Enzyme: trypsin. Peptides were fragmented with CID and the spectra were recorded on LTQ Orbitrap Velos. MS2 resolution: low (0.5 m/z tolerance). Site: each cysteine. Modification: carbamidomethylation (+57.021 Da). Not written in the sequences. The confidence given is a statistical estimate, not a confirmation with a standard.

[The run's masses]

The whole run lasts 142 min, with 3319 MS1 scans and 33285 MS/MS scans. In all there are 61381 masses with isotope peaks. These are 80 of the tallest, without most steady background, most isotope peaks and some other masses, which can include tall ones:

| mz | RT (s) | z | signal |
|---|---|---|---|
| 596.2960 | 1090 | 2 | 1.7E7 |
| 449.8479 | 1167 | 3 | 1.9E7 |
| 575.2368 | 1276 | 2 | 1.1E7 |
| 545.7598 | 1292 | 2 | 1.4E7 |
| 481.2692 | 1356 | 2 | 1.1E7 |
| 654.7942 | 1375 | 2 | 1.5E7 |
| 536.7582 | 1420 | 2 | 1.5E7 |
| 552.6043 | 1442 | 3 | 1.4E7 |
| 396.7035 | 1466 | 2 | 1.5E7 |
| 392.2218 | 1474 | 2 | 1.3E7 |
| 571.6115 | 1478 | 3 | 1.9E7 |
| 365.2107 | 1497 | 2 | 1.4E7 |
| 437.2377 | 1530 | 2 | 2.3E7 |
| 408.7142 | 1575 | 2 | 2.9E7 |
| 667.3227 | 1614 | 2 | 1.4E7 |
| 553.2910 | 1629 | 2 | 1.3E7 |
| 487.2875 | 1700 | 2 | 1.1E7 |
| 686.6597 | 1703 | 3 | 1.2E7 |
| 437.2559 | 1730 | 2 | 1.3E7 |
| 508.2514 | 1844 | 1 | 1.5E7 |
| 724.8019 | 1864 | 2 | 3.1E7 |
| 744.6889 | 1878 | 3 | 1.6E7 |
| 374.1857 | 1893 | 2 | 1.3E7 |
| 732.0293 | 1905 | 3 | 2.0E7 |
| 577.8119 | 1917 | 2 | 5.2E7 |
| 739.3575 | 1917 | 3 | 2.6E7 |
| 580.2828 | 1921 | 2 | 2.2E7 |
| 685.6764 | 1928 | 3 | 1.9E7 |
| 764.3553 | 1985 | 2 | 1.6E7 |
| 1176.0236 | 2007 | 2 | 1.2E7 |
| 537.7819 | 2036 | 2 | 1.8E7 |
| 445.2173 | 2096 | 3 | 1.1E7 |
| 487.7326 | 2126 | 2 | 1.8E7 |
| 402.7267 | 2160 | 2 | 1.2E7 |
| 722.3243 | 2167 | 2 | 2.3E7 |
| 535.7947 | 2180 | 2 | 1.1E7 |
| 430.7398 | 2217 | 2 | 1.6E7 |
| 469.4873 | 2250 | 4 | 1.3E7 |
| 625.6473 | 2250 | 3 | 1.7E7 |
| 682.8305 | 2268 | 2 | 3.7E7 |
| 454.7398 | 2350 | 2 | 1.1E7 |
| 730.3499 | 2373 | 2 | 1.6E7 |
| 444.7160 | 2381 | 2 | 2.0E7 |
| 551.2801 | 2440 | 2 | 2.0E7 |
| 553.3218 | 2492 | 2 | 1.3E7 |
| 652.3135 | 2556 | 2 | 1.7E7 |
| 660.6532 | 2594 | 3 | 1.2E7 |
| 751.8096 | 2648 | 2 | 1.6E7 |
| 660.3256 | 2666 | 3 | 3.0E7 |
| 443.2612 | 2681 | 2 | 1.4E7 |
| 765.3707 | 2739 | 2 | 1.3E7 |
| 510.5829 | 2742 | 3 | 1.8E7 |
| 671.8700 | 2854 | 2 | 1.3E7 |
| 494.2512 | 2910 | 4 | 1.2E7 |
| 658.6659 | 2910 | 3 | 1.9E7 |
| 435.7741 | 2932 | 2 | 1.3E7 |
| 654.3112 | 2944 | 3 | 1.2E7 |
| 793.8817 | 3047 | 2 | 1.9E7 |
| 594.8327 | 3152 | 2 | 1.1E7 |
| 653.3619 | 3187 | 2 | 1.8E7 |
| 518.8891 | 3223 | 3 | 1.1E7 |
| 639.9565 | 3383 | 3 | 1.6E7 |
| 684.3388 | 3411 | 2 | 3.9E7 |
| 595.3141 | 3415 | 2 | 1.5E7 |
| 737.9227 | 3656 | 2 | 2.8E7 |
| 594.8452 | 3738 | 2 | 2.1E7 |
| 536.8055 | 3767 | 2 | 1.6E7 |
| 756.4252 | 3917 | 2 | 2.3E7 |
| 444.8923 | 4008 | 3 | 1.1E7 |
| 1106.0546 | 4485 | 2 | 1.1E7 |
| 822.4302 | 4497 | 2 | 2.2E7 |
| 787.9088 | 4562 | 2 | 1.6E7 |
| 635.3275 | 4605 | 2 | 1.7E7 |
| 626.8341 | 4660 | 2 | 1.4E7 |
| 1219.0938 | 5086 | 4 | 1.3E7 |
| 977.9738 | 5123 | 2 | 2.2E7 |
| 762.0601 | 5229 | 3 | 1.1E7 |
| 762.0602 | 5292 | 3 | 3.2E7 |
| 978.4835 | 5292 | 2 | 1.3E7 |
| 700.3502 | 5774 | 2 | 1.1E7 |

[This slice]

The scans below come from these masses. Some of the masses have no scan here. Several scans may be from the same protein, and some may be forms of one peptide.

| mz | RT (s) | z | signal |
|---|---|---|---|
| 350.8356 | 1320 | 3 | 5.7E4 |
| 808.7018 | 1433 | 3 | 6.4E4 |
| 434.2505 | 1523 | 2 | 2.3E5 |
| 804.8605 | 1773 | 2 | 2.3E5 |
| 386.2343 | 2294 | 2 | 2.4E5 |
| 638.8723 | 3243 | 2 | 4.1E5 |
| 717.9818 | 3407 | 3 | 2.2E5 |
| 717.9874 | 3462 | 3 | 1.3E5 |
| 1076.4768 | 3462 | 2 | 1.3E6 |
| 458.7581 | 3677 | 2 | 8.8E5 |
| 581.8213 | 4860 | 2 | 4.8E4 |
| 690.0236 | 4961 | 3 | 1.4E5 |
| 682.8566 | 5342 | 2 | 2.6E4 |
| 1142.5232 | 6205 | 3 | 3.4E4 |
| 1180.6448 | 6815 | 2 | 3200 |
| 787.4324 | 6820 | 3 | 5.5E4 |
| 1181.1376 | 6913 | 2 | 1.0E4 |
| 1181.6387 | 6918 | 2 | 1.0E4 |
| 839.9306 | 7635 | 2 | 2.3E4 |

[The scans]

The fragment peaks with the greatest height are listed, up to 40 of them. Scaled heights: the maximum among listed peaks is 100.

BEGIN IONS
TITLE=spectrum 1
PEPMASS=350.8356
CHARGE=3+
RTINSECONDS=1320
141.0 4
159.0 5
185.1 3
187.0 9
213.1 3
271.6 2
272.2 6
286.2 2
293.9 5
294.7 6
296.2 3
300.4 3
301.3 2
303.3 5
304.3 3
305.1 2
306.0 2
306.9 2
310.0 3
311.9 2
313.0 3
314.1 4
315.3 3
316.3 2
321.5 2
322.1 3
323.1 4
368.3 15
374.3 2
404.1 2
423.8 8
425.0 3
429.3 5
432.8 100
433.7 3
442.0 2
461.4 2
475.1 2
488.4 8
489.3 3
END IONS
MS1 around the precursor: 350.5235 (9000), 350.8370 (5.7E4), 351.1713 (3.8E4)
Potential peptides: {"KGEMTAEER": "55%"}
Fragment matches: 368.3 = y6^2 | 432.8 = y7^2

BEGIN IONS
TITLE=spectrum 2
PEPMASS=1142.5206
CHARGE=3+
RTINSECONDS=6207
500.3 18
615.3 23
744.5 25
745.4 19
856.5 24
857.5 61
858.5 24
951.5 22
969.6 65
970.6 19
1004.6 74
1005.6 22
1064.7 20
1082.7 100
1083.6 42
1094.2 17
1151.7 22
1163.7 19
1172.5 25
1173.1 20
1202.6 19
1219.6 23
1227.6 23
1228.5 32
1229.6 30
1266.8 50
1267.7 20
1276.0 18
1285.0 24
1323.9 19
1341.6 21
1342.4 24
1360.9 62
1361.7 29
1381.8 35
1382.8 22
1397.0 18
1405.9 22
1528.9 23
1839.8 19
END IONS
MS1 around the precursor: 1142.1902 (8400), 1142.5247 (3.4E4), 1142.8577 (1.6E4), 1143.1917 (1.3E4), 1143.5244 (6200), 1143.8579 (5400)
Potential peptides: {"EAREEQLLLGTTDEDDDLDDFFLEDEPVR as its M+1 isotope": "65%"}
Fragment matches: 500.3 = y4 | 615.3 = y5 or b5 | 744.5 = y6 | 856.5 = b7 | 857.5 = y7 | 858.5 = y7+i | 951.5 = b8-H2O | 969.6 = b8 | 970.6 = b8+i | 1004.6 = y8 | 1005.6 = y8+i | 1064.7 = b9-H2O | 1082.7 = b9 | 1083.6 = b9+i | 1151.7 = y9 | 1172.5 = y20^2 | 1219.6 = y21-H2O^2 | 1228.5 = y21^2 | 1266.8 = y10 | 1267.7 = y10+i | 1285.0 = y22^2 or b22^2 | 1341.6 = y23^2 or b23^2 | 1381.8 = y11 | 1382.8 = y11+i | 1405.9 = y24^2 or b24^2 | 1839.8 = y15

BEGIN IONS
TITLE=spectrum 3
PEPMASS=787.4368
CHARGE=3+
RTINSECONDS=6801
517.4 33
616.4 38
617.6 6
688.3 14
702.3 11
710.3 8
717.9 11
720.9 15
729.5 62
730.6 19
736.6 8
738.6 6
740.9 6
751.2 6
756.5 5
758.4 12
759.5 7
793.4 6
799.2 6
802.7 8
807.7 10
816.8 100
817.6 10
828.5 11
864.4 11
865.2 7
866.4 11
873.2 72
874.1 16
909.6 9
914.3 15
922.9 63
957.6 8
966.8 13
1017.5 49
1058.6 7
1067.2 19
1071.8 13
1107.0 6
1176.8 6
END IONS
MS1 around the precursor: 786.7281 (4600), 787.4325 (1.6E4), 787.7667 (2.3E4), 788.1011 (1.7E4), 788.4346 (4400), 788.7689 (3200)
Potential peptides: {"DIVTNNGVIHLIDQVLVPDSAK": "90%"}
Fragment matches: 517.4 = y5 | 616.4 = y6 | 717.9 = y13^2 | 729.5 = y7 | 730.6 = y7+i | 807.7 = b15-H2O^2 | 816.8 = b15^2 | 828.5 = y8 | 873.2 = b16^2 | 909.6 = y17^2 or b9-NH3 | 922.9 = b17^2 | 957.6 = y18-H2O^2 | 966.8 = y18^2 | 1017.5 = y19^2 | 1071.8 = y10 | 1176.8 = b11

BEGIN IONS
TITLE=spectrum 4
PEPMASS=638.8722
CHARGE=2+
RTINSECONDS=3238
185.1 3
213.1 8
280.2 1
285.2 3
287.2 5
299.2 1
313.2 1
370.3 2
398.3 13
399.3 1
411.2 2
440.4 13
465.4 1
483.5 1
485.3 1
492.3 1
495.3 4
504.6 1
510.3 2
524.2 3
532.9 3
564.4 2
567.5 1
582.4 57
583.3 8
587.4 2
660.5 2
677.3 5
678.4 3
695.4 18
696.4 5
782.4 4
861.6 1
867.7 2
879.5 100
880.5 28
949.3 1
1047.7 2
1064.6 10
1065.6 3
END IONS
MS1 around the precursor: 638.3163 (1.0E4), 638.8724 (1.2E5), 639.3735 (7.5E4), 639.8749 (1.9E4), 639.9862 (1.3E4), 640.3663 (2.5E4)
Potential peptides: no reliable match

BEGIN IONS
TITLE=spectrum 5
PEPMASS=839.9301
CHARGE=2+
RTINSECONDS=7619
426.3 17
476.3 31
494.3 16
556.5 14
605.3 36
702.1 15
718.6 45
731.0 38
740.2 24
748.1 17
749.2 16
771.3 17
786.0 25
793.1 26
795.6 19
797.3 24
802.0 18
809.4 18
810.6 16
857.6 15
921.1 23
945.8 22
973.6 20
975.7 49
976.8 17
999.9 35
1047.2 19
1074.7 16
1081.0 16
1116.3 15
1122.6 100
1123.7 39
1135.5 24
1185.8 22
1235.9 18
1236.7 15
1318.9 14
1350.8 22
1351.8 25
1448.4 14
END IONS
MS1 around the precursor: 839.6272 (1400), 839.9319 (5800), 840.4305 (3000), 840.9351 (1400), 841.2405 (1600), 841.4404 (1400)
Potential peptides: {"SLQDIFQEIESELK": "99%"}
Fragment matches: 426.3 = b4-H2O | 476.3 = y4 | 605.3 = y5 | 718.6 = y6 | 731.0 = y12-H2O^2 | 740.2 = y12^2 | 975.7 = y8 | 976.8 = y8+i | 1074.7 = b9 | 1122.6 = y9 | 1123.7 = y9+i | 1235.9 = y10 | 1236.7 = y10+i | 1350.8 = y11

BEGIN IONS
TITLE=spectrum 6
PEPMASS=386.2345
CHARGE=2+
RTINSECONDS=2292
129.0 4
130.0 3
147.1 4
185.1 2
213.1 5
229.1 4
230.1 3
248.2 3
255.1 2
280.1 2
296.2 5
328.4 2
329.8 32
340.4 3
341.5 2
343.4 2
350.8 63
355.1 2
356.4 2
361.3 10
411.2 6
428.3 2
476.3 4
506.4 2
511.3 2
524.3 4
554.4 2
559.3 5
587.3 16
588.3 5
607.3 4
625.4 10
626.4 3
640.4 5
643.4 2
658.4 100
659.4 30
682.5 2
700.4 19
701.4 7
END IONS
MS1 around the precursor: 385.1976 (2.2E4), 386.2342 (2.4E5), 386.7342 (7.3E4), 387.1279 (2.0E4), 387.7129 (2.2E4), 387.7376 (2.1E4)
Potential peptides: {"ALPELTK": "35%", "AIPELTK": "35%"}
These differ only by I and L, which have the same mass.
Fragment matches, taking the likeliest candidate: 129.0 = y1-H2O | 147.1 = y1 | 185.1 = b2 | 248.2 = y2 | 350.8 = y6^2 | 361.3 = y3 | 411.2 = b4 | 506.4 = b5-H2O | 524.3 = b5 | 587.3 = y5 | 588.3 = y5+i | 607.3 = b6-H2O | 625.4 = b6 | 626.4 = b6+i | 682.5 = y6-H2O | 700.4 = y6 | 701.4 = y6+i

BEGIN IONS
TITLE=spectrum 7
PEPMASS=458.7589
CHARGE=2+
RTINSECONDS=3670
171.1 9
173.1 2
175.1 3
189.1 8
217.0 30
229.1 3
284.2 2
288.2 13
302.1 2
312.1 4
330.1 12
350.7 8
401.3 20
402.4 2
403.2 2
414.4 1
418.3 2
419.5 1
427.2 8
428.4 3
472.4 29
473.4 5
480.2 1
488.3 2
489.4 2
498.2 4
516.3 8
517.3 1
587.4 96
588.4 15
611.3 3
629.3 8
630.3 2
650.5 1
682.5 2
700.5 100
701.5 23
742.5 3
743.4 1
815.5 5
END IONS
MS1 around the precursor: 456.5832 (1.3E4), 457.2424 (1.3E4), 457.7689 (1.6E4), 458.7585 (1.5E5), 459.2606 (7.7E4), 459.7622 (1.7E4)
Potential peptides: {"TDIDAIIR": "90%"}
Protein: Small ribosomal subunit protein uS3 (rpsC, Q601K8, Mesomycoplasma hyopneumoniae)
Fragment matches: 175.1 = y1 | 189.1 = a2 | 217.0 = b2 | 288.2 = y2 | 302.1 = a3 | 312.1 = b3-H2O | 330.1 = b3 | 350.7 = y6^2 | 401.3 = y3 | 402.4 = y3+i | 427.2 = b4-H2O | 472.4 = y4 | 473.4 = y4+i | 498.2 = b5-H2O | 516.3 = b5 | 517.3 = b5+i | 587.4 = y5 | 588.4 = y5+i | 611.3 = b6-H2O | 629.3 = b6 | 630.3 = b6+i | 700.5 = y6 | 701.5 = y6+i | 742.5 = b7 | 743.4 = b7+i | 815.5 = y7

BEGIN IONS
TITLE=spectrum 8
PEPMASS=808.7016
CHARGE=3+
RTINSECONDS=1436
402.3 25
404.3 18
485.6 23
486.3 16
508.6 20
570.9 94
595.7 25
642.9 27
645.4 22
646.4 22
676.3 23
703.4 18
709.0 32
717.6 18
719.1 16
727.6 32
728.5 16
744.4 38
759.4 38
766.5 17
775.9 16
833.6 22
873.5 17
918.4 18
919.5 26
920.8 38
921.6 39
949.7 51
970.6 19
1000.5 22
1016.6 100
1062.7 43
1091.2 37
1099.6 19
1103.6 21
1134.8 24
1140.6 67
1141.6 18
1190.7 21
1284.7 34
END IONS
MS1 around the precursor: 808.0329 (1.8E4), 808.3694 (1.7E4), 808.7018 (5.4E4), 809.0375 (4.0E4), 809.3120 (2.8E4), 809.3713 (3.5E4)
Potential peptides: {"GESGNKGEP[+15.9949]GAVGQP[+15.9949]GPP[+15.9949]GPSGEEGK": "35%"}
Fragment matches: 570.9 = y12^2 | 642.9 = b14^2 | 703.4 = y7 | 719.1 = b16-H2O^2 | 727.6 = b16^2 | 759.4 = b8 | 833.6 = y18^2 | 873.5 = y9 | 970.6 = y10 | 1000.5 = b11 | 1099.6 = b12 | 1140.6 = y12 | 1141.6 = y12+i | 1284.7 = b14

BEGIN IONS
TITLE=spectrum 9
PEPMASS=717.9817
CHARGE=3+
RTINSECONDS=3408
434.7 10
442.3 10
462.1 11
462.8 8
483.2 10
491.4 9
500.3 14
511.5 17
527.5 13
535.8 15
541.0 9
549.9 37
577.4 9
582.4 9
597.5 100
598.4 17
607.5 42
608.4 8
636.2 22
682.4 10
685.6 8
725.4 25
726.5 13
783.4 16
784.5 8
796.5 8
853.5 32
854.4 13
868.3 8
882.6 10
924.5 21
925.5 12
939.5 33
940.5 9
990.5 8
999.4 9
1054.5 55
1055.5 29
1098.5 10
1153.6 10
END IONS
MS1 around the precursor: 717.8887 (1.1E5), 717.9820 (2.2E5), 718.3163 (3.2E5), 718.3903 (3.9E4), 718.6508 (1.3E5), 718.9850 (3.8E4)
Potential peptides: {"DDKHEQDMVN[+0.9840]GVM[+15.9949]FNVEK": "90%"}
Fragment matches: 434.7 = b7^2 | 500.3 = b8^2 | 549.9 = b9^2 | 577.4 = y10^2 | 607.5 = b10^2 | 685.6 = b12^2 | 783.4 = y6 | 784.5 = y6+i | 868.3 = b7 | 882.6 = y7 | 939.5 = y8 | 940.5 = y8+i | 999.4 = b8 | 1054.5 = y9 | 1055.5 = y9+i | 1098.5 = b9 | 1153.6 = y10

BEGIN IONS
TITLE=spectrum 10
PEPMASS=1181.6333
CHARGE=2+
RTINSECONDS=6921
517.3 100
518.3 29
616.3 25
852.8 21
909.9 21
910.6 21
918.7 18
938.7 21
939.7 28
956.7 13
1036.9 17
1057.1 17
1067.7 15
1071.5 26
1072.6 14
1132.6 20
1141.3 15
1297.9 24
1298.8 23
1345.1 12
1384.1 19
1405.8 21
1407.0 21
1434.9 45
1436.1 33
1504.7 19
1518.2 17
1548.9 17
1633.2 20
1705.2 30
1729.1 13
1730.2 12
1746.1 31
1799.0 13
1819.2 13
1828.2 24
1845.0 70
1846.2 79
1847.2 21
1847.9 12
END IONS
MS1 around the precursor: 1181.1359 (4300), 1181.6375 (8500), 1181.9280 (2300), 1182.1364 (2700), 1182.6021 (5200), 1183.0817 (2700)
Compared with scan 3, this peptide measures about 1.96 Da heavier. Shared peaks include that scan's y5, y6 and y10.
Potential peptides: {"DIVTN[+0.9840]N[+0.9840]GVIHLIDQVLVPDSAK": "70%", "DIVTN[+0.9840]NGVIHLIDQVLVPDSAK as its M+1 isotope": "10%", "DIVTNN[+0.9840]GVIHLIDQ[+0.9840]VLVPDSAK": "5%"}
Fragment matches, taking the likeliest candidate: 517.3 = y5 | 518.3 = y5+i | 616.3 = y6 | 852.8 = y16^2 | 910.6 = b9-H2O | 938.7 = y9-H2O | 939.7 = y9-NH3 | 956.7 = y9 | 1067.7 = y20^2 | 1071.5 = y10 | 1072.6 = y10+i | 1297.9 = y12 | 1298.8 = y12+i | 1407.0 = b13 | 1434.9 = y13 | 1436.1 = y13+i | 1729.1 = b16-H2O | 1730.2 = b16-H2O+i | 1819.2 = y17 | 1828.2 = b17-H2O

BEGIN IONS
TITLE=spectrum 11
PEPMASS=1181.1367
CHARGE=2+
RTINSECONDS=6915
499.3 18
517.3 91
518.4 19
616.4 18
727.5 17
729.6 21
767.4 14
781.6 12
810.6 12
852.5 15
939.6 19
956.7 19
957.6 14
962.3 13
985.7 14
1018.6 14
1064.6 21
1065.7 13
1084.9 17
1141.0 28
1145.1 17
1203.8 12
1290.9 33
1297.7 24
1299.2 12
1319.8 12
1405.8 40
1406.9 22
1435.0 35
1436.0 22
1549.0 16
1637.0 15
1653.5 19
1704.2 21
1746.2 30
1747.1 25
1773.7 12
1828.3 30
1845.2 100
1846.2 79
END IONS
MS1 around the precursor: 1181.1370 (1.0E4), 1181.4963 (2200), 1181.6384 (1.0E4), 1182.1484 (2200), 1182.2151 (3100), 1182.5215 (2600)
Against scan 3, the neutral mass is about 0.97 Da heavier. Recurring here: scan 3's y5, y6 and y7.
Potential peptides: {"DIVTNN[+0.9840]GVIHLIDQVLVPDSAK": "80%", "DIVTN[+0.9840]NGVIHLIDQVLVPDSAK": "5%"}
The doubt is over which residue is modified.
Fragment matches, taking the likeliest candidate: 499.3 = y5-H2O | 517.3 = y5 | 518.4 = y5+i | 616.4 = y6 | 729.6 = y7 | 810.6 = y8-H2O | 852.5 = y16^2 | 939.6 = y9-NH3 | 956.7 = y9 | 957.6 = y9+i | 1064.6 = b10 | 1065.7 = b10+i | 1290.9 = b12 | 1297.7 = y12 | 1405.8 = b13 | 1406.9 = b13+i | 1435.0 = y13 | 1436.0 = y13+i | 1704.2 = y16 | 1746.2 = b16 | 1747.1 = b16+i | 1845.2 = b17 | 1846.2 = b17+i

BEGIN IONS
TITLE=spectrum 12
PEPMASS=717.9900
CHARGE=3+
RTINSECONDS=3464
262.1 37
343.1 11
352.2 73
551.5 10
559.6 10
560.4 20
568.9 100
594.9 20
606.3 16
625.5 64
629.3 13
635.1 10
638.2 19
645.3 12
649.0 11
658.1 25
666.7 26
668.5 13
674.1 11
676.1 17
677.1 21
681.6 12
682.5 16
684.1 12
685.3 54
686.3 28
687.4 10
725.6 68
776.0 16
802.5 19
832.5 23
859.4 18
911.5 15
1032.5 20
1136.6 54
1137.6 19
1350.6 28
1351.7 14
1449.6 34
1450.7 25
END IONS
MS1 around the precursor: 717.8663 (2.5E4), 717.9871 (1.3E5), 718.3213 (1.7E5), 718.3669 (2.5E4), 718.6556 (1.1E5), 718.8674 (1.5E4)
Potential peptides: {"YVYNYEAESSSGVPGTADSR": "90%"}
Fragment matches: 262.1 = y2 | 352.2 = y7^2 or b5^2 | 594.9 = b10-H2O^2 | 606.3 = y6 | 625.5 = y13^2 | 666.7 = b12-H2O^2 | 676.1 = b12^2 | 685.3 = b5-H2O or y7-H2O | 725.6 = y15^2 or b13^2 | 802.5 = y8 or b15^2 | 832.5 = b6 | 859.4 = y9 | 1032.5 = b8 | 1350.6 = b12 | 1351.7 = b12+i | 1449.6 = y15 or b13

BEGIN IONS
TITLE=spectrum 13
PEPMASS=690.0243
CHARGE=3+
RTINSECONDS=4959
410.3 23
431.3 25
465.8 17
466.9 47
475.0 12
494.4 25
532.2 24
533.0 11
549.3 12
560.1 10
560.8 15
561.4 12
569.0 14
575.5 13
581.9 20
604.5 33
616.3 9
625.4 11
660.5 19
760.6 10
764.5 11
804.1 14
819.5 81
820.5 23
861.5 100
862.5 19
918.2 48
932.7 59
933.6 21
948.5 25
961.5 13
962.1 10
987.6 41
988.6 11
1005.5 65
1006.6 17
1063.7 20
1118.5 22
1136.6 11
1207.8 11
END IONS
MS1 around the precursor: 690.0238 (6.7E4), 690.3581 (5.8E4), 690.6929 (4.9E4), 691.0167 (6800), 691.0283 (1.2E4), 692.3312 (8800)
Potential peptides: {"RLAAYLMLMGSPSQSDISK": "99%"}
Fragment matches: 410.3 = b7^2 | 431.3 = y8^2 | 465.8 = y9-H2O^2 | 466.9 = b8^2 | 475.0 = y9^2 | 494.4 = y10-H2O^2 | 549.3 = y5 | 560.8 = b10^2 | 569.0 = y11^2 | 575.5 = b5 | 604.5 = b11^2 | 625.4 = y12^2 | 660.5 = a6 | 760.6 = b14^2 | 764.5 = y7 | 804.1 = b15^2 | 819.5 = b7 | 820.5 = b7+i | 861.5 = y8 | 862.5 = y8+i | 918.2 = b17^2 | 932.7 = b8 | 933.6 = b8+i | 948.5 = y9 | 961.5 = b18^2 | 1005.5 = y10 | 1006.6 = y10+i | 1063.7 = b9 | 1136.6 = y11 | 1207.8 = b11

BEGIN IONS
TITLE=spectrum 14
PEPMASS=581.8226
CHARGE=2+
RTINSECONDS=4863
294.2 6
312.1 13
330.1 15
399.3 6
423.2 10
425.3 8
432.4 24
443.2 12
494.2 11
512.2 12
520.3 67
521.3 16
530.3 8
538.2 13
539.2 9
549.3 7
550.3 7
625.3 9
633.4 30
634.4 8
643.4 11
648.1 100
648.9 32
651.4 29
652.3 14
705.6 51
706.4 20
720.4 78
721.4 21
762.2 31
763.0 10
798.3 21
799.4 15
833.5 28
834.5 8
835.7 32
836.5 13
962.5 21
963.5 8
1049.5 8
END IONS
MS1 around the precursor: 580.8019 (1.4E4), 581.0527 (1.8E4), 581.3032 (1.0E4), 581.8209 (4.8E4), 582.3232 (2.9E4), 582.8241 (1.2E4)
Potential peptides: {"LSELSLPEFK": "99%"}
Fragment matches: 294.2 = y2 | 312.1 = b3-H2O | 330.1 = b3 | 423.2 = y3 | 425.3 = b4-H2O | 443.2 = b4 | 512.2 = b5-H2O | 520.3 = y4 | 521.3 = y4+i | 530.3 = b5 | 625.3 = b6-H2O | 633.4 = y5 | 634.4 = y5+i | 643.4 = b6 | 720.4 = y6 | 721.4 = y6+i | 833.5 = y7 | 834.5 = y7+i | 962.5 = y8 | 963.5 = y8+i | 1049.5 = y9

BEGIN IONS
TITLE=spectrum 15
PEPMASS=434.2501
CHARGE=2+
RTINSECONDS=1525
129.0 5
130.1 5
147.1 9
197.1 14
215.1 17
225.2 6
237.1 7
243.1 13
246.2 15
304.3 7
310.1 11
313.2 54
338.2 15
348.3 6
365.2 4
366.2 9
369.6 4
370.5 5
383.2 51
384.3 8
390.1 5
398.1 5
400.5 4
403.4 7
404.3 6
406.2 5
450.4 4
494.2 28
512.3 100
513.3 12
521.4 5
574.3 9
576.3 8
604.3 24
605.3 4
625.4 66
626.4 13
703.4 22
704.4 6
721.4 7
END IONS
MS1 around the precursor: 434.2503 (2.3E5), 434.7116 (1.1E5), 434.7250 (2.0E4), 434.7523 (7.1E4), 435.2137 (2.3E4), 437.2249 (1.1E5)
Potential peptides: {"EIIEHVK": "98%"}
Fragment matches: 129.0 = y1-H2O | 147.1 = y1 | 215.1 = a2 | 225.2 = b2-H2O | 243.1 = b2 | 246.2 = y2 | 313.2 = y5^2 | 338.2 = b3-H2O | 365.2 = y3-H2O | 366.2 = y3-NH3 | 383.2 = y3 | 384.3 = y3+i | 494.2 = y4-H2O | 512.3 = y4 | 513.3 = y4+i | 604.3 = b5-H2O | 605.3 = b5-H2O+i | 625.4 = y5 | 626.4 = y5+i | 703.4 = b6-H2O | 704.4 = b6-H2O+i

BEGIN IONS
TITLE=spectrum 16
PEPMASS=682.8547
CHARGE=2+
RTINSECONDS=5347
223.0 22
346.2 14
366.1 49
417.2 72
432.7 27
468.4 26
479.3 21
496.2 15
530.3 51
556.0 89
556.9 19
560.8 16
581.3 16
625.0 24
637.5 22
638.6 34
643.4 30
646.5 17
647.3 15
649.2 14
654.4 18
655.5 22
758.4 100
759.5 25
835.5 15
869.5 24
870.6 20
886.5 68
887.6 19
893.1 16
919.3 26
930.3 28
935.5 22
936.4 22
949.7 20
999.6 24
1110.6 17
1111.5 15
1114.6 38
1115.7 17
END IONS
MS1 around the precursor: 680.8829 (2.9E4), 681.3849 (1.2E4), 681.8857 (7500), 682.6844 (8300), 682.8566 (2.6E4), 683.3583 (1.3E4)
Potential peptides: {"SYDLQDLLAQAK": "99%"}
Fragment matches: 223.0 = a2 | 346.2 = y3 | 366.1 = b3 | 417.2 = y4 | 479.3 = b4 | 530.3 = y5 | 643.4 = y6 | 758.4 = y7 | 759.5 = y7+i | 835.5 = b7 | 869.5 = y8-NH3 | 886.5 = y8 | 887.6 = y8+i | 999.6 = y9 | 1114.6 = y10 | 1115.7 = y10+i

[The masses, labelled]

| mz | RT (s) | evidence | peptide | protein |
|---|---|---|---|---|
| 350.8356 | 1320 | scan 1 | KGEMTAEER (uncertain) | - |
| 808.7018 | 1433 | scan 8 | GESGNKGEP[+15.9949]GAVGQP[+15.9949]GPP[+15.9949]GPSGEEGK (only a guess) | - |
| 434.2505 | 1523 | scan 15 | EIIEHVK | - |
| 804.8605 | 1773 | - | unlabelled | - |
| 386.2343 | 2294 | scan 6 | ALPELTK (only a guess) | - |
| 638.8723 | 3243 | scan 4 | unlabelled | - |
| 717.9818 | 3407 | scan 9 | DDKHEQDMVN[+0.9840]GVM[+15.9949]FNVEK | - |
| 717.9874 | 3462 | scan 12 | YVYNYEAESSSGVPGTADSR | - |
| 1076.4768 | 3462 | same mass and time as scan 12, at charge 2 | YVYNYEAESSSGVPGTADSR | - |
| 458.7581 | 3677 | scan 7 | TDIDAIIR | rpsC |
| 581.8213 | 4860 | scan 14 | LSELSLPEFK | - |
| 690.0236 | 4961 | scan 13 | RLAAYLMLMGSPSQSDISK | - |
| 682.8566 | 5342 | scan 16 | SYDLQDLLAQAK | - |
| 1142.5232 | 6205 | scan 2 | EAREEQLLLGTTDEDDDLDDFFLEDEPVR as its M+1 isotope (uncertain) | - |
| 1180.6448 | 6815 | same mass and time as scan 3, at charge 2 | DIVTNNGVIHLIDQVLVPDSAK | - |
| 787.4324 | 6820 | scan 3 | DIVTNNGVIHLIDQVLVPDSAK | - |
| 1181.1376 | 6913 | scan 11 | DIVTNN[+0.9840]GVIHLIDQVLVPDSAK (site uncertain) | - |
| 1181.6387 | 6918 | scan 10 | DIVTN[+0.9840]N[+0.9840]GVIHLIDQVLVPDSAK (modification uncertain) | - |
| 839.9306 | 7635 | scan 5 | SLQDIFQEIESELK | - |